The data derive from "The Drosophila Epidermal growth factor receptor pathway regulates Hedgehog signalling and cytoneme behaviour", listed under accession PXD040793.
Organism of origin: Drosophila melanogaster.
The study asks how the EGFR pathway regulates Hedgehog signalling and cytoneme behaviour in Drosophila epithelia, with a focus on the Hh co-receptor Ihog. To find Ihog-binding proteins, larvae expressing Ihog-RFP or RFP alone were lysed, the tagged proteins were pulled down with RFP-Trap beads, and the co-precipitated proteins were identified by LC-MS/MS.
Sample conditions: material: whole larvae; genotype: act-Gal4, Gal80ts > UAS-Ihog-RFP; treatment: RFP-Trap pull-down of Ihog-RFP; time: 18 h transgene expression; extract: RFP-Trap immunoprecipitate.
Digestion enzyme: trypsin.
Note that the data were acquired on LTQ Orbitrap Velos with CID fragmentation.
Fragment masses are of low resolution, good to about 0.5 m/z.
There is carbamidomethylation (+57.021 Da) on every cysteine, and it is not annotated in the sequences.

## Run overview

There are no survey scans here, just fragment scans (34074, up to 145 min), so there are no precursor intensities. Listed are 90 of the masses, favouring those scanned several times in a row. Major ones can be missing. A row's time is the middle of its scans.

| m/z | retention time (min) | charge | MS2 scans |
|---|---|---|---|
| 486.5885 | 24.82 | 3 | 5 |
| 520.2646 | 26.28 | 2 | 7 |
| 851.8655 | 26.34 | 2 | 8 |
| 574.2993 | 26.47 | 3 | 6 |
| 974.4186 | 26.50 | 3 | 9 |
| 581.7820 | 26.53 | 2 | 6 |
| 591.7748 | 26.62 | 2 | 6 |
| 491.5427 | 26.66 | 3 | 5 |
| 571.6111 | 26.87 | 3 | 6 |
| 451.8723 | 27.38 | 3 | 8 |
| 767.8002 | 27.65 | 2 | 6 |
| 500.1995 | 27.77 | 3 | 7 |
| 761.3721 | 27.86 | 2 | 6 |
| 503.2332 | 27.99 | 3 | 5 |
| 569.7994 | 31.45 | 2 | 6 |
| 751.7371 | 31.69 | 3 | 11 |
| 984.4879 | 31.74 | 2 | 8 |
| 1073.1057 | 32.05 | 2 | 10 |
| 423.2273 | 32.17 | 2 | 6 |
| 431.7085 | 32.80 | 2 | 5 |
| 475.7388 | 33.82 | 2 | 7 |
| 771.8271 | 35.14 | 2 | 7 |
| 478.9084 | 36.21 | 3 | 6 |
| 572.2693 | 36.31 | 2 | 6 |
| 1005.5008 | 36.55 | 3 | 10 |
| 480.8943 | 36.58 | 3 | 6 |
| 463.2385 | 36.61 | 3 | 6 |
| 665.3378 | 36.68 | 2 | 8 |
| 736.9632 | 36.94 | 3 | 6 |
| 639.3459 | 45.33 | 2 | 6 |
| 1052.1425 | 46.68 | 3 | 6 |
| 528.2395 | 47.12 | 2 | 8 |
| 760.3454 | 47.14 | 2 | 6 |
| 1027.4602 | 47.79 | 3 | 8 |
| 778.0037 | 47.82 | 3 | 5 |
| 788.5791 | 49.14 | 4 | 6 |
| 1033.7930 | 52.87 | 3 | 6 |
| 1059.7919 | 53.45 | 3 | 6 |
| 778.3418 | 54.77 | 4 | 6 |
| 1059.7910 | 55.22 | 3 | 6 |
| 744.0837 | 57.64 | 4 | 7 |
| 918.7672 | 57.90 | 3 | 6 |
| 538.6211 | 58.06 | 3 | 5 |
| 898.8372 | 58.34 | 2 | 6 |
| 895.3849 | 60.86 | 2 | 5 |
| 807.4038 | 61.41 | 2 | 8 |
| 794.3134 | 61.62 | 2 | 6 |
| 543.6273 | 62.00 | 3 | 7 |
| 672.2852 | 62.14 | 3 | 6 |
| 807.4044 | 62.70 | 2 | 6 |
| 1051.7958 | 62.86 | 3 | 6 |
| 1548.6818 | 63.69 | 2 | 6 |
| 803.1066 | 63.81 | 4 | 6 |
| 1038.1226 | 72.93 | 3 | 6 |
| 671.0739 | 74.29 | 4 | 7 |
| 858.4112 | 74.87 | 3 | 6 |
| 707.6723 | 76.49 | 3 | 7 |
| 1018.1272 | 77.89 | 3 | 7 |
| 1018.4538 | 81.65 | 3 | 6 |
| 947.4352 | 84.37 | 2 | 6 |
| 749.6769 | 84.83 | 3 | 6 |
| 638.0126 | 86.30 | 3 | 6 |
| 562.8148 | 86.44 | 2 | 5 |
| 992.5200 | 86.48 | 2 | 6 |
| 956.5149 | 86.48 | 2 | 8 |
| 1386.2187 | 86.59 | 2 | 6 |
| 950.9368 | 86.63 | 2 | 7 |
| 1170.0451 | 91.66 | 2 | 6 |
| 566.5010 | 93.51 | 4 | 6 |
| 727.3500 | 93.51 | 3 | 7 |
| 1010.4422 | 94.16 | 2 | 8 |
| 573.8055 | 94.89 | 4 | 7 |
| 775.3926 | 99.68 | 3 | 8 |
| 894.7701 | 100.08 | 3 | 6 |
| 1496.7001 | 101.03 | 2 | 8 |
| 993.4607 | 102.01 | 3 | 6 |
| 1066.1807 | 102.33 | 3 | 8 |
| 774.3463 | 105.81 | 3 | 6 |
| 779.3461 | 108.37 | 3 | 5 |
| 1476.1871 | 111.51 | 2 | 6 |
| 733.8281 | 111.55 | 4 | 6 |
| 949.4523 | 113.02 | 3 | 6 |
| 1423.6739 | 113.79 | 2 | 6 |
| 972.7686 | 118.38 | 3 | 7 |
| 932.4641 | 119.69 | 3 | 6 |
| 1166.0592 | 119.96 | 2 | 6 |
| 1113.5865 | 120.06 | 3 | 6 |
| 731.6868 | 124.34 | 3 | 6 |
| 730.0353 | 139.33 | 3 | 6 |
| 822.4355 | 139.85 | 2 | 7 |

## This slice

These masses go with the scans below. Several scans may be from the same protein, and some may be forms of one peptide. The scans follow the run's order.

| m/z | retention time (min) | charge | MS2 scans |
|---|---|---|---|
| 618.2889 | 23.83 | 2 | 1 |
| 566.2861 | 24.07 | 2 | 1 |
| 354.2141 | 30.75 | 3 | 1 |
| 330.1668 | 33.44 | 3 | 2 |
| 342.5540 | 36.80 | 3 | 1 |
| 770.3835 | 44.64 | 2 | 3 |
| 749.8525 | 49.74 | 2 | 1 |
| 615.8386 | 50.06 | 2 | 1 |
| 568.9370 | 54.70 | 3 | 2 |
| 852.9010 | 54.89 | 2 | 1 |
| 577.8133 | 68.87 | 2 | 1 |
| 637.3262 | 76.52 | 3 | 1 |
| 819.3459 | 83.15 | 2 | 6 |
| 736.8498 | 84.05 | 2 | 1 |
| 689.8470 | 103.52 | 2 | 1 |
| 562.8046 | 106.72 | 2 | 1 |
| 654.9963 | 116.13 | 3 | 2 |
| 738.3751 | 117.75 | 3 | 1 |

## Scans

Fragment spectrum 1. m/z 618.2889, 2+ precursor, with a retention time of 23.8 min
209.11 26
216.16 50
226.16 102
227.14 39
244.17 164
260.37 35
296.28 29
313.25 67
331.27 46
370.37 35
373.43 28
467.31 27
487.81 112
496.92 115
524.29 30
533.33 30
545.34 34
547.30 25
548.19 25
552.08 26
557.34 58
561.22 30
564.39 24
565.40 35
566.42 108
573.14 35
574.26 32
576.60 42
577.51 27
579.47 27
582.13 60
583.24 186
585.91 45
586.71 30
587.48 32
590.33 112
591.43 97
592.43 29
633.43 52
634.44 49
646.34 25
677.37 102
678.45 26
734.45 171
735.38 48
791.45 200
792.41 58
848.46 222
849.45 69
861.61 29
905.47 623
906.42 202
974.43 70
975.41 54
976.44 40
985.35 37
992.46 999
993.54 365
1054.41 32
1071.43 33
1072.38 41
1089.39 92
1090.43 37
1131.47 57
Best match: NESGGGGSGCILK (prob. 0.99)
Interpreted peaks: y11 at 992.46; y10 at 905.47; y11 isotope at 993.54; y9 at 848.46; y10 isotope at 906.42; y8 at 791.45; y7 at 734.45; b2 at 244.17; y11^2 at 496.92; y5 at 590.33; y11-H2O^2 at 487.81; y6 at 677.37; b2-H2O at 226.16; b12 at 1089.39; y11-H2O at 974.43; y9 isotope at 849.45; b3-H2O at 313.25; y8 isotope at 792.41; a2 at 216.16; y7 isotope at 735.38; b3 at 331.27; b12-NH3 at 1072.38; b11 at 976.44; b12 isotope at 1090.43; b12-H2O at 1071.43; y4 at 533.33; y3 at 373.43; y6 isotope at 678.45; b8 at 646.34

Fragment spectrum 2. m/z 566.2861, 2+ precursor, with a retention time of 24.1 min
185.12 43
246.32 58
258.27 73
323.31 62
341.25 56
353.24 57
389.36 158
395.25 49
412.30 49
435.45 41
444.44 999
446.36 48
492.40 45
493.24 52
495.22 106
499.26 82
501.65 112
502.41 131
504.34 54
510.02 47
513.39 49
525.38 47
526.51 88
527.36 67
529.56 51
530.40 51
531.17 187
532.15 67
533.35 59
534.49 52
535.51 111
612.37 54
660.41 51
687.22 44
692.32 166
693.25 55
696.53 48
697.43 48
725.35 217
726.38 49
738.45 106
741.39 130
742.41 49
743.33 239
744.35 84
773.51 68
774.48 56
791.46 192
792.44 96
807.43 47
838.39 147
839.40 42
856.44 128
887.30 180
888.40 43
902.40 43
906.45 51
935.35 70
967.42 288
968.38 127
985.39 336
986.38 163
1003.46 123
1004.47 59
Best match: EDGGIRDIEK (prob. 0.99)
Interpreted peaks: y8^2 at 444.44; b9 at 985.39; b9-H2O at 967.42; b7 at 743.33; b7-H2O at 725.35; y8 at 887.30; b9 isotope at 986.38; y3 at 389.36; b8-H2O at 838.39; b8 at 856.44; b9-H2O isotope at 968.38; y9^2 at 501.65; b7 isotope at 744.35; y6 at 773.51; b4-H2O at 341.25; y4 at 504.34; y5 at 660.41; y8 isotope at 888.40

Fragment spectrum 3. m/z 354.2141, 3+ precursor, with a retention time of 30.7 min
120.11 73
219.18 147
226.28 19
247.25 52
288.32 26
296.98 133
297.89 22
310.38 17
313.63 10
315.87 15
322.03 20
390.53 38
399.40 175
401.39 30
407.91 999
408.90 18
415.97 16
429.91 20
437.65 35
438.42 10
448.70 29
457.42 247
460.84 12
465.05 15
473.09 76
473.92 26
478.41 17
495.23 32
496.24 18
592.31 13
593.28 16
Best match: FVNGNKILR (prob. 0.99)
Interpreted peaks: y7^2 at 407.91; y8^2 at 457.42; a2 at 219.18; b2 at 247.25; y3 at 401.39; y2 at 288.32

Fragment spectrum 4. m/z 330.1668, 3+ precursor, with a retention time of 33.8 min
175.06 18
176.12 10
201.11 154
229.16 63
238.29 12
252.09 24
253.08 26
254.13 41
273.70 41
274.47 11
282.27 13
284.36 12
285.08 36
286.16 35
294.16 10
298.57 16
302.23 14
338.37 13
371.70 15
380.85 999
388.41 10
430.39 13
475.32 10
Best match: DIVDAHYR (prob. 0.99)
Interpreted peaks: y6^2 at 380.85; a2 at 201.11; b2 at 229.16; y4^2 at 273.70

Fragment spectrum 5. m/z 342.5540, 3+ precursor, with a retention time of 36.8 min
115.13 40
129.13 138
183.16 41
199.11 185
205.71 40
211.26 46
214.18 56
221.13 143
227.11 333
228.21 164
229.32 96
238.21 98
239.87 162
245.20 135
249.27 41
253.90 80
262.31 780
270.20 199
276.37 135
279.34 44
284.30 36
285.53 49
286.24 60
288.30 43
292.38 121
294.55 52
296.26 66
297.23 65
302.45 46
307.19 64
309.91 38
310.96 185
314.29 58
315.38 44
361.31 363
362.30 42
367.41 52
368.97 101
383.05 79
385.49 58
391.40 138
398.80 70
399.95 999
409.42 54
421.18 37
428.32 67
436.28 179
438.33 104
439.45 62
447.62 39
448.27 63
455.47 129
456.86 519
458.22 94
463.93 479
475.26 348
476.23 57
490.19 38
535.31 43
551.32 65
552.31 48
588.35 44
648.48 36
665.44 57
Best match: VKPLLNVSR (prob. 0.99)
Interpreted peaks: y7^2 at 399.95; y2 at 262.31; y8^2 at 463.93; y3 at 361.31; y4 at 475.26; y2-NH3 at 245.20; b5^2 at 276.37; b4 at 438.33; y4^2 at 238.21; b6 at 665.44; y4 isotope at 476.23; y5 at 588.35; y3 isotope at 362.30

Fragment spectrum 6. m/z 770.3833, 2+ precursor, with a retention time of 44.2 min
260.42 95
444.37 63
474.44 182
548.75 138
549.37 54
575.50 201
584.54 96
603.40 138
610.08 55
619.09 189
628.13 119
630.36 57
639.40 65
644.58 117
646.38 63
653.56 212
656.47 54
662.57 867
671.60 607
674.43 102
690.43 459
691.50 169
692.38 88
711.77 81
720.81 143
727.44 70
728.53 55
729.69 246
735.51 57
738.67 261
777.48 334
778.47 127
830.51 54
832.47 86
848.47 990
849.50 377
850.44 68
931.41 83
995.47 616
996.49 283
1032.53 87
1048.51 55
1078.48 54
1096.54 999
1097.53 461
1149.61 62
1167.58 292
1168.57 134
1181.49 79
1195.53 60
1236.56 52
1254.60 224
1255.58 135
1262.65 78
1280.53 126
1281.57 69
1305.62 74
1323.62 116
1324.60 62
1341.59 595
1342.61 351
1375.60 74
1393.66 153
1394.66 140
Best match: unassigned

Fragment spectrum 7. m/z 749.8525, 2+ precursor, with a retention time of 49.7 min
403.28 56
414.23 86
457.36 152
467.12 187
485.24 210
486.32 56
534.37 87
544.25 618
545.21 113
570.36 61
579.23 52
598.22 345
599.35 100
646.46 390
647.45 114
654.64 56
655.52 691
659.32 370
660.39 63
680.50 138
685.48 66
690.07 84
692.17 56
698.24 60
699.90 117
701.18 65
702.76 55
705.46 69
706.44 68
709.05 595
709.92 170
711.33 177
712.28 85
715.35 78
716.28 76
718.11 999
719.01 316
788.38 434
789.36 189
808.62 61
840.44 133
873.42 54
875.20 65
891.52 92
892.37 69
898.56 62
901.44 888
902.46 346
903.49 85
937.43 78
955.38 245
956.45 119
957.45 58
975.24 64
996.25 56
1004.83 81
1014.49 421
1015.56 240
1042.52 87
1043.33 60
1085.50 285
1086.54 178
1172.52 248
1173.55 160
Best match: [Acetyl]-M[Oxidation]HSAILEDSPNAR (prob. 0.99)
Interpreted peaks: y8 at 901.44; y12^2 at 655.52; y5 at 544.25; y7 at 788.38; y9 at 1014.49; y6 at 659.32; y8 isotope at 902.46; b5 at 598.22; y10 at 1085.50; y11 at 1172.52; b8 at 955.38; y9 isotope at 1015.56; b4 at 485.24; y7 isotope at 789.36; b4-H2O at 467.12; y10 isotope at 1086.54; b6 at 711.33; y11 isotope at 1173.55; y4 at 457.36; b7 at 840.44; b8 isotope at 956.45; y5 isotope at 545.21; b5 isotope at 599.35; b9 at 1042.52; y10-H2O^2 at 534.37; b3 at 414.23; b6 isotope at 712.28; b8-H2O at 937.43; y6 isotope at 660.39; b9 isotope at 1043.33; b4 isotope at 486.32

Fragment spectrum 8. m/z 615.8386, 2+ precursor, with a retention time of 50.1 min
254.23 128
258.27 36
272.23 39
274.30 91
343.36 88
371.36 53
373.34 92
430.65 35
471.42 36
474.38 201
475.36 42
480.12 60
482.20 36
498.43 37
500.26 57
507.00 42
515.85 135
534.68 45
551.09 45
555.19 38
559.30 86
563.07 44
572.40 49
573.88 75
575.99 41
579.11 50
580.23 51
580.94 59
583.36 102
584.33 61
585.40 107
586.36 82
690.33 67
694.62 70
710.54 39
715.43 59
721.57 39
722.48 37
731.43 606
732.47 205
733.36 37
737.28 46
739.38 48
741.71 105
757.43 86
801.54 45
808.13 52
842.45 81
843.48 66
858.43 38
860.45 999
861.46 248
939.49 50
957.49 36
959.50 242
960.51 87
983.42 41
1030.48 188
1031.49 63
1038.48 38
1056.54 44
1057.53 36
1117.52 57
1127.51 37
Best match: LSAVEQETVVR (prob. 0.99)
Interpreted peaks: y7 at 860.45; y6 at 731.43; y7 isotope at 861.46; y8 at 959.50; y6 isotope at 732.47; y4 at 474.38; y9 at 1030.48; y9^2 at 515.85; b3-H2O at 254.23; y5-H2O at 585.40; y3 at 373.34; y2 at 274.30; a4 at 343.36; y8 isotope at 960.51; y10^2 at 559.30; b7 at 757.43; y7-H2O at 842.45; y9 isotope at 1031.49; b5 at 500.26; b4 at 371.36; b9-H2O at 939.49; b7-H2O at 739.38; b10 at 1056.54; y4 isotope at 475.36; b3 at 272.23; b8 at 858.43; b10 isotope at 1057.53; b9 at 957.49

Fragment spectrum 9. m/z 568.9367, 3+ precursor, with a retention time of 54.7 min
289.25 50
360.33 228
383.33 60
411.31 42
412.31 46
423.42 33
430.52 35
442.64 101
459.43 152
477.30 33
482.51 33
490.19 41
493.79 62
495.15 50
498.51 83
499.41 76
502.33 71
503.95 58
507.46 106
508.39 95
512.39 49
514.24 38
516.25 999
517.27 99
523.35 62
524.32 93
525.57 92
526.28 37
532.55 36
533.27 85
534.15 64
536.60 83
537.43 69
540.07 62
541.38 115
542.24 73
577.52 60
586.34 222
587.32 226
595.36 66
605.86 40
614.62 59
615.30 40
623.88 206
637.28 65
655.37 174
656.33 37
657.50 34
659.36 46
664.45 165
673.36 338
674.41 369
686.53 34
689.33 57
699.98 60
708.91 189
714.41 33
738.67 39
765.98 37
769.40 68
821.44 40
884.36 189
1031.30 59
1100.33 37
Best match: HETSSINDFSAGVANR (prob. 0.99)
Interpreted peaks: y5 or b9^2 at 516.25; y7 at 674.41; b13^2 at 673.36; y3 at 360.33; y6 at 587.32; b11-H2O^2 at 586.34; b12^2 at 623.88; b8 at 884.36; b14^2 at 708.91; b6 at 655.37; b13-H2O^2 at 664.45; y4 at 459.43; b9-H2O^2 at 507.46; b8^2 at 442.64; b5-H2O at 524.32; y10^2 at 525.57; b7 at 769.40; b11^2 at 595.36; b6-H2O at 637.28; y2 at 289.25; y8^2 at 411.31; y8 at 821.44; b15^2 at 765.98

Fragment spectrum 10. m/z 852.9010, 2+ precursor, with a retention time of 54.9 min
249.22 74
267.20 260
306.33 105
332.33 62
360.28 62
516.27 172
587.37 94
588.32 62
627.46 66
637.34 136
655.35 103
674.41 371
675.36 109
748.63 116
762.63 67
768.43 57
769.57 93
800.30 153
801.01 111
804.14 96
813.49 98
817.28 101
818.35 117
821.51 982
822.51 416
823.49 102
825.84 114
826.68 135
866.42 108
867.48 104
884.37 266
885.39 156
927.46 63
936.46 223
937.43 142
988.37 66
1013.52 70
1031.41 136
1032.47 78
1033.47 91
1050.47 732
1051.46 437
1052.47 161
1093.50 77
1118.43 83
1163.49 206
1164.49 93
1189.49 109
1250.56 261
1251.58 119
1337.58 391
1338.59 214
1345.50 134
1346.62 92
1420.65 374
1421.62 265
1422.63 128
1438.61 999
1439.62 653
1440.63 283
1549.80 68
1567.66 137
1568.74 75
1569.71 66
The same neutral mass as scan 9, at another charge and at about the same time. The peaks in common include that scan's b6, b8, y3, y6, y7 and y8.
Best match: HETSSINDFSAGVANR (prob. 0.99)
Interpreted peaks: y14 at 1438.61; y8 at 821.51; y10 at 1050.47; y14 isotope at 1439.62; y10 isotope at 1051.46; y8 isotope at 822.51; y13 at 1337.58; y7 at 674.41; b8 at 884.37; y12 at 1250.56; b2 at 267.20; y9 at 936.46; y13 isotope at 1338.59; y11 at 1163.49; y5 at 516.27; b8 isotope at 885.39; y9 isotope at 937.43; y15 at 1567.66; b9 at 1031.41; b6-H2O at 637.34; b13 at 1345.50; y12 isotope at 1251.58; y7 isotope at 675.36; b11 at 1189.49; b8-H2O at 866.42; b6 at 655.35; y6 at 587.37; y11 isotope at 1164.49; b13 isotope at 1346.62; y10-NH3 at 1033.47; b10 at 1118.43; y15 isotope at 1568.74; b2-H2O at 249.22; b9-H2O at 1013.52; y15-H2O at 1549.80; a6 at 627.46; y3 at 360.28

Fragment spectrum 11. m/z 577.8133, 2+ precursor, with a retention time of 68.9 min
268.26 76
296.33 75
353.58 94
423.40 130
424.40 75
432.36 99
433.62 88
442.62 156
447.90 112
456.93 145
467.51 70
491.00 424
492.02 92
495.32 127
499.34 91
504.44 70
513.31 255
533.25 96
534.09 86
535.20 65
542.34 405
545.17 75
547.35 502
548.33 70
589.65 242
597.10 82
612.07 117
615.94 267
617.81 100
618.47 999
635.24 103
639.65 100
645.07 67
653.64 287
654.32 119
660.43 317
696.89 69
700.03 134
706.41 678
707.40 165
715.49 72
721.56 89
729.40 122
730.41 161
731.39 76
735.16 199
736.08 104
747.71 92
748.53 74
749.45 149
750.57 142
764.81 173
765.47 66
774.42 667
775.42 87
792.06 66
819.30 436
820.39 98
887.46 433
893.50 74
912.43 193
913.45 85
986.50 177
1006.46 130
Best match: APVINLDAEGR (prob. 0.99)
Interpreted peaks: b7-NH3 at 706.41; y7 at 774.42; y5 at 547.35; y8 at 887.46; y10^2 at 542.34; y6 at 660.43; y9 at 986.50; b7-NH3 isotope at 707.40; b5 at 495.32; y4 at 432.36; y7 isotope at 775.42; b3 at 268.26; y5 isotope at 548.33

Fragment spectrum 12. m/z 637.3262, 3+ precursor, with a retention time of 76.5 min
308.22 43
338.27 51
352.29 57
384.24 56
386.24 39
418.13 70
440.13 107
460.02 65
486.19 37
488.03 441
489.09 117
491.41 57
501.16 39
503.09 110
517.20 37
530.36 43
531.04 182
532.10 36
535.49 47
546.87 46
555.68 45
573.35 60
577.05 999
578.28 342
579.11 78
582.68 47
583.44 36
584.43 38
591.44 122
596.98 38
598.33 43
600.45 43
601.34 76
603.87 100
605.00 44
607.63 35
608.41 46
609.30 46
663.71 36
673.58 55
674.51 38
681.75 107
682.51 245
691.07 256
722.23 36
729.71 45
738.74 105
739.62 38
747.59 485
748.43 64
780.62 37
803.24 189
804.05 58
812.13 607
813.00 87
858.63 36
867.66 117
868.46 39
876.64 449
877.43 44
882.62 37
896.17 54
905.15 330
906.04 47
Best match: TGEELQAAEDKINHLNK (prob. 0.95)
Interpreted peaks: y14^2 at 812.13; y13^2 at 747.59; y15^2 at 876.64; y16^2 at 905.15; y12^2 at 691.07; y10^2 at 591.44; y15-H2O^2 at 867.66; y16^3 at 603.87; b5 at 530.36

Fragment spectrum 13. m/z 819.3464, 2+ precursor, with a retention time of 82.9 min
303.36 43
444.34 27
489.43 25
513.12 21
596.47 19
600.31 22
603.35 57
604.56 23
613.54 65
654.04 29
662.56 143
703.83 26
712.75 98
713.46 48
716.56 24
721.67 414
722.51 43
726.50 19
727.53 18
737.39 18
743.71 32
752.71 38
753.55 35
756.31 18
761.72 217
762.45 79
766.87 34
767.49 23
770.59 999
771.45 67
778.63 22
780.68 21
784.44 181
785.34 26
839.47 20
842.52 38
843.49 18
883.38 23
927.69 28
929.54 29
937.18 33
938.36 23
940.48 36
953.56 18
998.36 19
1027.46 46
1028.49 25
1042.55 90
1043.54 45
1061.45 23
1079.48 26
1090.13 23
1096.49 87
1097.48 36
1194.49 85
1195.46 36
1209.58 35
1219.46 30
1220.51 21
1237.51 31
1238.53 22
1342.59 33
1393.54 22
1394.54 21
Best match: no reliable match

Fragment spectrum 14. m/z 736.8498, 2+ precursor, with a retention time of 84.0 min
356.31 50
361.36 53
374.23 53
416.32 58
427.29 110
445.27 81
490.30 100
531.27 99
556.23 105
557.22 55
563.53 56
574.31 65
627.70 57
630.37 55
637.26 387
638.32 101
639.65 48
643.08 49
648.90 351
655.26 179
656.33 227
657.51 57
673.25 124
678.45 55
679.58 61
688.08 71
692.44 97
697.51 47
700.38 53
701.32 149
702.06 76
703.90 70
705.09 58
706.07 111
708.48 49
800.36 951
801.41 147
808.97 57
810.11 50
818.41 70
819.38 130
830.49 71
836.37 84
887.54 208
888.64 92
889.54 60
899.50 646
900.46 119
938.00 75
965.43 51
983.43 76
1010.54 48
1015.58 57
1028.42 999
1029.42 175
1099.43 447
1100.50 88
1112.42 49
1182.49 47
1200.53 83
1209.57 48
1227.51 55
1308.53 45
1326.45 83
Best match: ASNTAEVYFEDVK (prob. 0.99)
Interpreted peaks: y8 at 1028.42; y6 at 800.36; y7 at 899.50; y9 at 1099.43; y5 at 637.26; y11-H2O^2 at 648.90; b7-NH3 at 656.33; b7-H2O at 655.26; y8 isotope at 1029.42; y12^2 at 701.32; y6 isotope at 801.41; b8-NH3 at 819.38; b7 at 673.25; y7 isotope at 900.46; b5-H2O at 427.29; b6-H2O at 556.23; y5 isotope at 638.32; y4 at 490.30; y12-H2O^2 at 692.44; y9 isotope at 1100.50; b8 at 836.37; y10 at 1200.53; b12 at 1326.45; b5 at 445.27; b9 at 983.43; b8-H2O at 818.41; b6 at 574.31; b7-NH3 isotope at 657.51; b11 at 1227.51; b4 at 374.23; b9-H2O at 965.43; b10 at 1112.42; y8-H2O at 1010.54; b11-H2O at 1209.57; y10-H2O at 1182.49; b12-H2O at 1308.53

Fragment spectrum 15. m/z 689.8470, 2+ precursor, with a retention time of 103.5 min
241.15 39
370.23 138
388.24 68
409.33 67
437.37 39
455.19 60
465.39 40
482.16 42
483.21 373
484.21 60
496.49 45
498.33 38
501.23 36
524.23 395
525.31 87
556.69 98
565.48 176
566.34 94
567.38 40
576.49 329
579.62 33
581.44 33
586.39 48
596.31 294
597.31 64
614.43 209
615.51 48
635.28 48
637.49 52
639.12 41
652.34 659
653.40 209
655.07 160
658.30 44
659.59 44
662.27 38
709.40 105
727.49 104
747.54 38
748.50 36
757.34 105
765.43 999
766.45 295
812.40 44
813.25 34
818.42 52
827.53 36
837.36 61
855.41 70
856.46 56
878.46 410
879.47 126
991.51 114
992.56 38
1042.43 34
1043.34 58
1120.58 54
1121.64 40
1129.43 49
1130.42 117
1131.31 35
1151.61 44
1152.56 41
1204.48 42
Best match: EEELLLQDFSR (prob. 0.99)
Interpreted peaks: y6 at 765.43; y5 at 652.34; y7 at 878.46; y4 at 524.23; b4-H2O at 483.21; y6 isotope at 766.45; b5-H2O at 596.31; b5 at 614.43; y5 isotope at 653.40; b3-H2O at 370.23; y7 isotope at 879.47; y8 at 991.51; b6-H2O at 709.40; b6 at 727.49; y4 isotope at 525.31; b7 at 855.41; b3 at 388.24; y3 at 409.33; b5-H2O isotope at 597.31; b7-H2O at 837.36; b4-H2O isotope at 484.21; y9 at 1120.58; y5-NH3 at 635.28; b5 isotope at 615.51; y8^2 at 496.49; b10 at 1204.48; y9 isotope at 1121.64; b2-H2O at 241.15; y8 isotope at 992.56; y6-H2O at 747.54; b4 at 501.23; a7 at 827.53

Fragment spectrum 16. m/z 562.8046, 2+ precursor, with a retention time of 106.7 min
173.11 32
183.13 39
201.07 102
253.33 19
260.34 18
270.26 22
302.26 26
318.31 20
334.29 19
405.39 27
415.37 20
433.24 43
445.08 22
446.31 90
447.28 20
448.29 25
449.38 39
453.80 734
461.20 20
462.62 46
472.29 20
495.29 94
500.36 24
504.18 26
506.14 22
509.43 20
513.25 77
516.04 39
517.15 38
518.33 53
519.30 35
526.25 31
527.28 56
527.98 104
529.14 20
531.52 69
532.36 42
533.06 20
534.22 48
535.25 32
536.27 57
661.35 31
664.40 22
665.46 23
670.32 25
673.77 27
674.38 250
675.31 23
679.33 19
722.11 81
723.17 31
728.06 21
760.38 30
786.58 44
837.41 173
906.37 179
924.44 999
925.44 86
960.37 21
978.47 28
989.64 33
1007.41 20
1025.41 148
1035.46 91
Best match: VTSYLDWIK (prob. 0.99)
Interpreted peaks: y7 at 924.44; y7-H2O^2 at 453.80; y5 at 674.38; y7-H2O at 906.37; y6 at 837.41; y8 at 1025.41; b2 at 201.07; y3 at 446.31; y7 isotope at 925.44; y8^2 at 513.25; a5 at 536.27; b4-H2O at 433.24; b2-H2O at 183.13; a2 at 173.11; b6-H2O at 661.35; b8 at 978.47; y5 isotope at 675.31; b3-H2O at 270.26; b8-H2O at 960.37; y3 isotope at 447.28; b6 at 679.33

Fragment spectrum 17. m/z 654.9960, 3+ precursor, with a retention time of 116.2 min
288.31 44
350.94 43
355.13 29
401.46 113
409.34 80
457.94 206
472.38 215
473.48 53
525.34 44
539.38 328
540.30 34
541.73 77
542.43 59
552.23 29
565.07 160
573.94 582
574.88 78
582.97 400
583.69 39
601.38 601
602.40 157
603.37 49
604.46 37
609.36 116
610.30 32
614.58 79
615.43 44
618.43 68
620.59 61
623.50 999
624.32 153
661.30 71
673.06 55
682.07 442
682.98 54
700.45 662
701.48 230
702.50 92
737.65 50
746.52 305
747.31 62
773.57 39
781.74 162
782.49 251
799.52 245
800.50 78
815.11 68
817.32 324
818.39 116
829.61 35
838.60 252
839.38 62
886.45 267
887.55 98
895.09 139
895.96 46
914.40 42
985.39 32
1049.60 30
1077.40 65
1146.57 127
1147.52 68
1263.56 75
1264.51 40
Best match: RPSSNCDPYSVVEAILR (prob. 0.99)
Interpreted peaks: b11-H2O^2 at 623.50; y6 at 700.45; y5 at 601.38; y10^2 at 573.94; b12^2 at 682.07; b10^2 at 582.97; b9^2 at 539.38; b7 at 817.32; b13^2 at 746.52; b15^2 at 838.60; y7 at 799.52; y6 isotope at 701.48; y4 at 472.38; b8^2 at 457.94; b14^2 at 781.74; y10-H2O^2 at 565.07; y5 isotope at 602.40; b16^2 or y16-H2O^2 at 895.09; y10 at 1146.57; b7 isotope at 818.39; y3 at 401.46; b7^2 at 409.34; y7 isotope at 800.50; b11 at 1263.56; y10 isotope at 1147.52; b9 at 1077.40; b5 at 542.43; y4 isotope at 473.48; y2 at 288.31; b8 at 914.40; b11 isotope at 1264.51; y9 at 1049.60

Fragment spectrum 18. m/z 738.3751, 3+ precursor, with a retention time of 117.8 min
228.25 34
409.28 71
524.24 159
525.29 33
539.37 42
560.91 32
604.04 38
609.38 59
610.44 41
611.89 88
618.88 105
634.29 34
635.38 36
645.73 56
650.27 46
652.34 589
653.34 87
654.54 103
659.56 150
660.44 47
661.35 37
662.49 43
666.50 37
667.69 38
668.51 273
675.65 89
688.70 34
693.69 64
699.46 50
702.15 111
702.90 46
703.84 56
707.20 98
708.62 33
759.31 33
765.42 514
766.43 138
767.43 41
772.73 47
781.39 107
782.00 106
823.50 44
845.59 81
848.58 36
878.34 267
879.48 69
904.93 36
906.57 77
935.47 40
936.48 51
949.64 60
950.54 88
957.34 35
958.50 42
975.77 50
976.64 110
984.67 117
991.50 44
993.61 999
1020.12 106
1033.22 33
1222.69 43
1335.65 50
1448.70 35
Against scan 15, the neutral mass is about 834.42 Da heavier. Shared peaks include that scan's y3, y4, y5, y6 and y8. Moved by the same mass: scan 15's b3 to 1222.69 (b11 here), b4 to 1335.65 (b12 here), b5 to 1448.70 (b13 here).
Best match: VQSSGFTKEEELLLQDFSR (prob. 0.99)
Interpreted peaks: y17^2 at 993.61; y5 at 652.34; y6 at 765.42; b12^2 at 668.51; y7 or y14^2 at 878.34; y4 at 524.24; b12-H2O^2 at 659.56; y6 isotope at 766.43; y17-H2O^2 at 984.67; b17^2 at 976.64; b14^2 at 781.39; b18^2 at 1020.12; b7 at 707.20; b11^2 at 611.89; y5 isotope at 653.34; b15^2 at 845.59; y15^2 at 906.57; y3 at 409.28; b12 at 1335.65; y8 at 991.50; b11 at 1222.69; y5-NH3 at 635.38; b13 at 1448.70; y5-H2O at 634.29; b2 at 228.25; y4 isotope at 525.29; y9^2 at 560.91

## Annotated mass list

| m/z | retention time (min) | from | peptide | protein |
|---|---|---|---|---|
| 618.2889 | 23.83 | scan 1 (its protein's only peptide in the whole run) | NESGGGGSGCILK | Sgs4 (rests on one peptide) |
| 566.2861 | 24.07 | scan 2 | EDGGIRDIEK | Gs2 |
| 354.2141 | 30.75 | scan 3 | FVNGNKILR | RpS13 |
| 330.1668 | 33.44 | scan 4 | DIVDAHYR | Gs2 |
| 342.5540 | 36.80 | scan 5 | VKPLLNVSR | Mhc |
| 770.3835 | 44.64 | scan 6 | unassigned | - |
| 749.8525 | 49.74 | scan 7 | [Acetyl]-M[Oxidation]HSAILEDSPNAR | a variant or close relative of Gs2 |
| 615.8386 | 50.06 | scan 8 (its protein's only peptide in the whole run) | LSAVEQETVVR | Gyf (rests on one peptide) |
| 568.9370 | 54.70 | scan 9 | HETSSINDFSAGVANR | Gs2 |
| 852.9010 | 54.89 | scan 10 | HETSSINDFSAGVANR | Gs2 |
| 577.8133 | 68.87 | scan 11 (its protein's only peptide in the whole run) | APVINLDAEGR | LP01339p (Q7K4A8) (rests on one peptide) |
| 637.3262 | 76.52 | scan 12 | TGEELQAAEDKINHLNK | Mhc |
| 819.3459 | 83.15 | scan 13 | unassigned | - |
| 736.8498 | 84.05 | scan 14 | ASNTAEVYFEDVK | Very long-chain specific acyl-CoA dehydrogenase, mitochondrial (C9QPI7) |
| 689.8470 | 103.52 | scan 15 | EEELLLQDFSR | Translocon-associated protein subunit gamma (Q9VL69) |
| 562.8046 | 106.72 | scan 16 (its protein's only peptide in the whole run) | VTSYLDWIK | Jon65Aiv (rests on one peptide) |
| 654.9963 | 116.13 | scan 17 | RPSSNCDPYSVVEAILR | Gs2 |
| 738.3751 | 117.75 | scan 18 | VQSSGFTKEEELLLQDFSR | Translocon-associated protein subunit gamma (Q9VL69) |

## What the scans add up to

- Scans 2, 4, 7, 9, 10 and 17: 5 peptides of Glutamine synthetase 2 cytoplasmic (Gs2, P20478) or of its close relatives.
- Scans 5 and 12: 2 peptides of Myosin heavy chain, muscle (Mhc, P05661). These scans cover residues 835-843 and 1005-1021 of its 1962 residues.
- Scans 15 and 18: 2 peptides of Translocon-associated protein subunit gamma (CK01296, Q9VL69). These scans cover residues 9-27 of its 190 residues.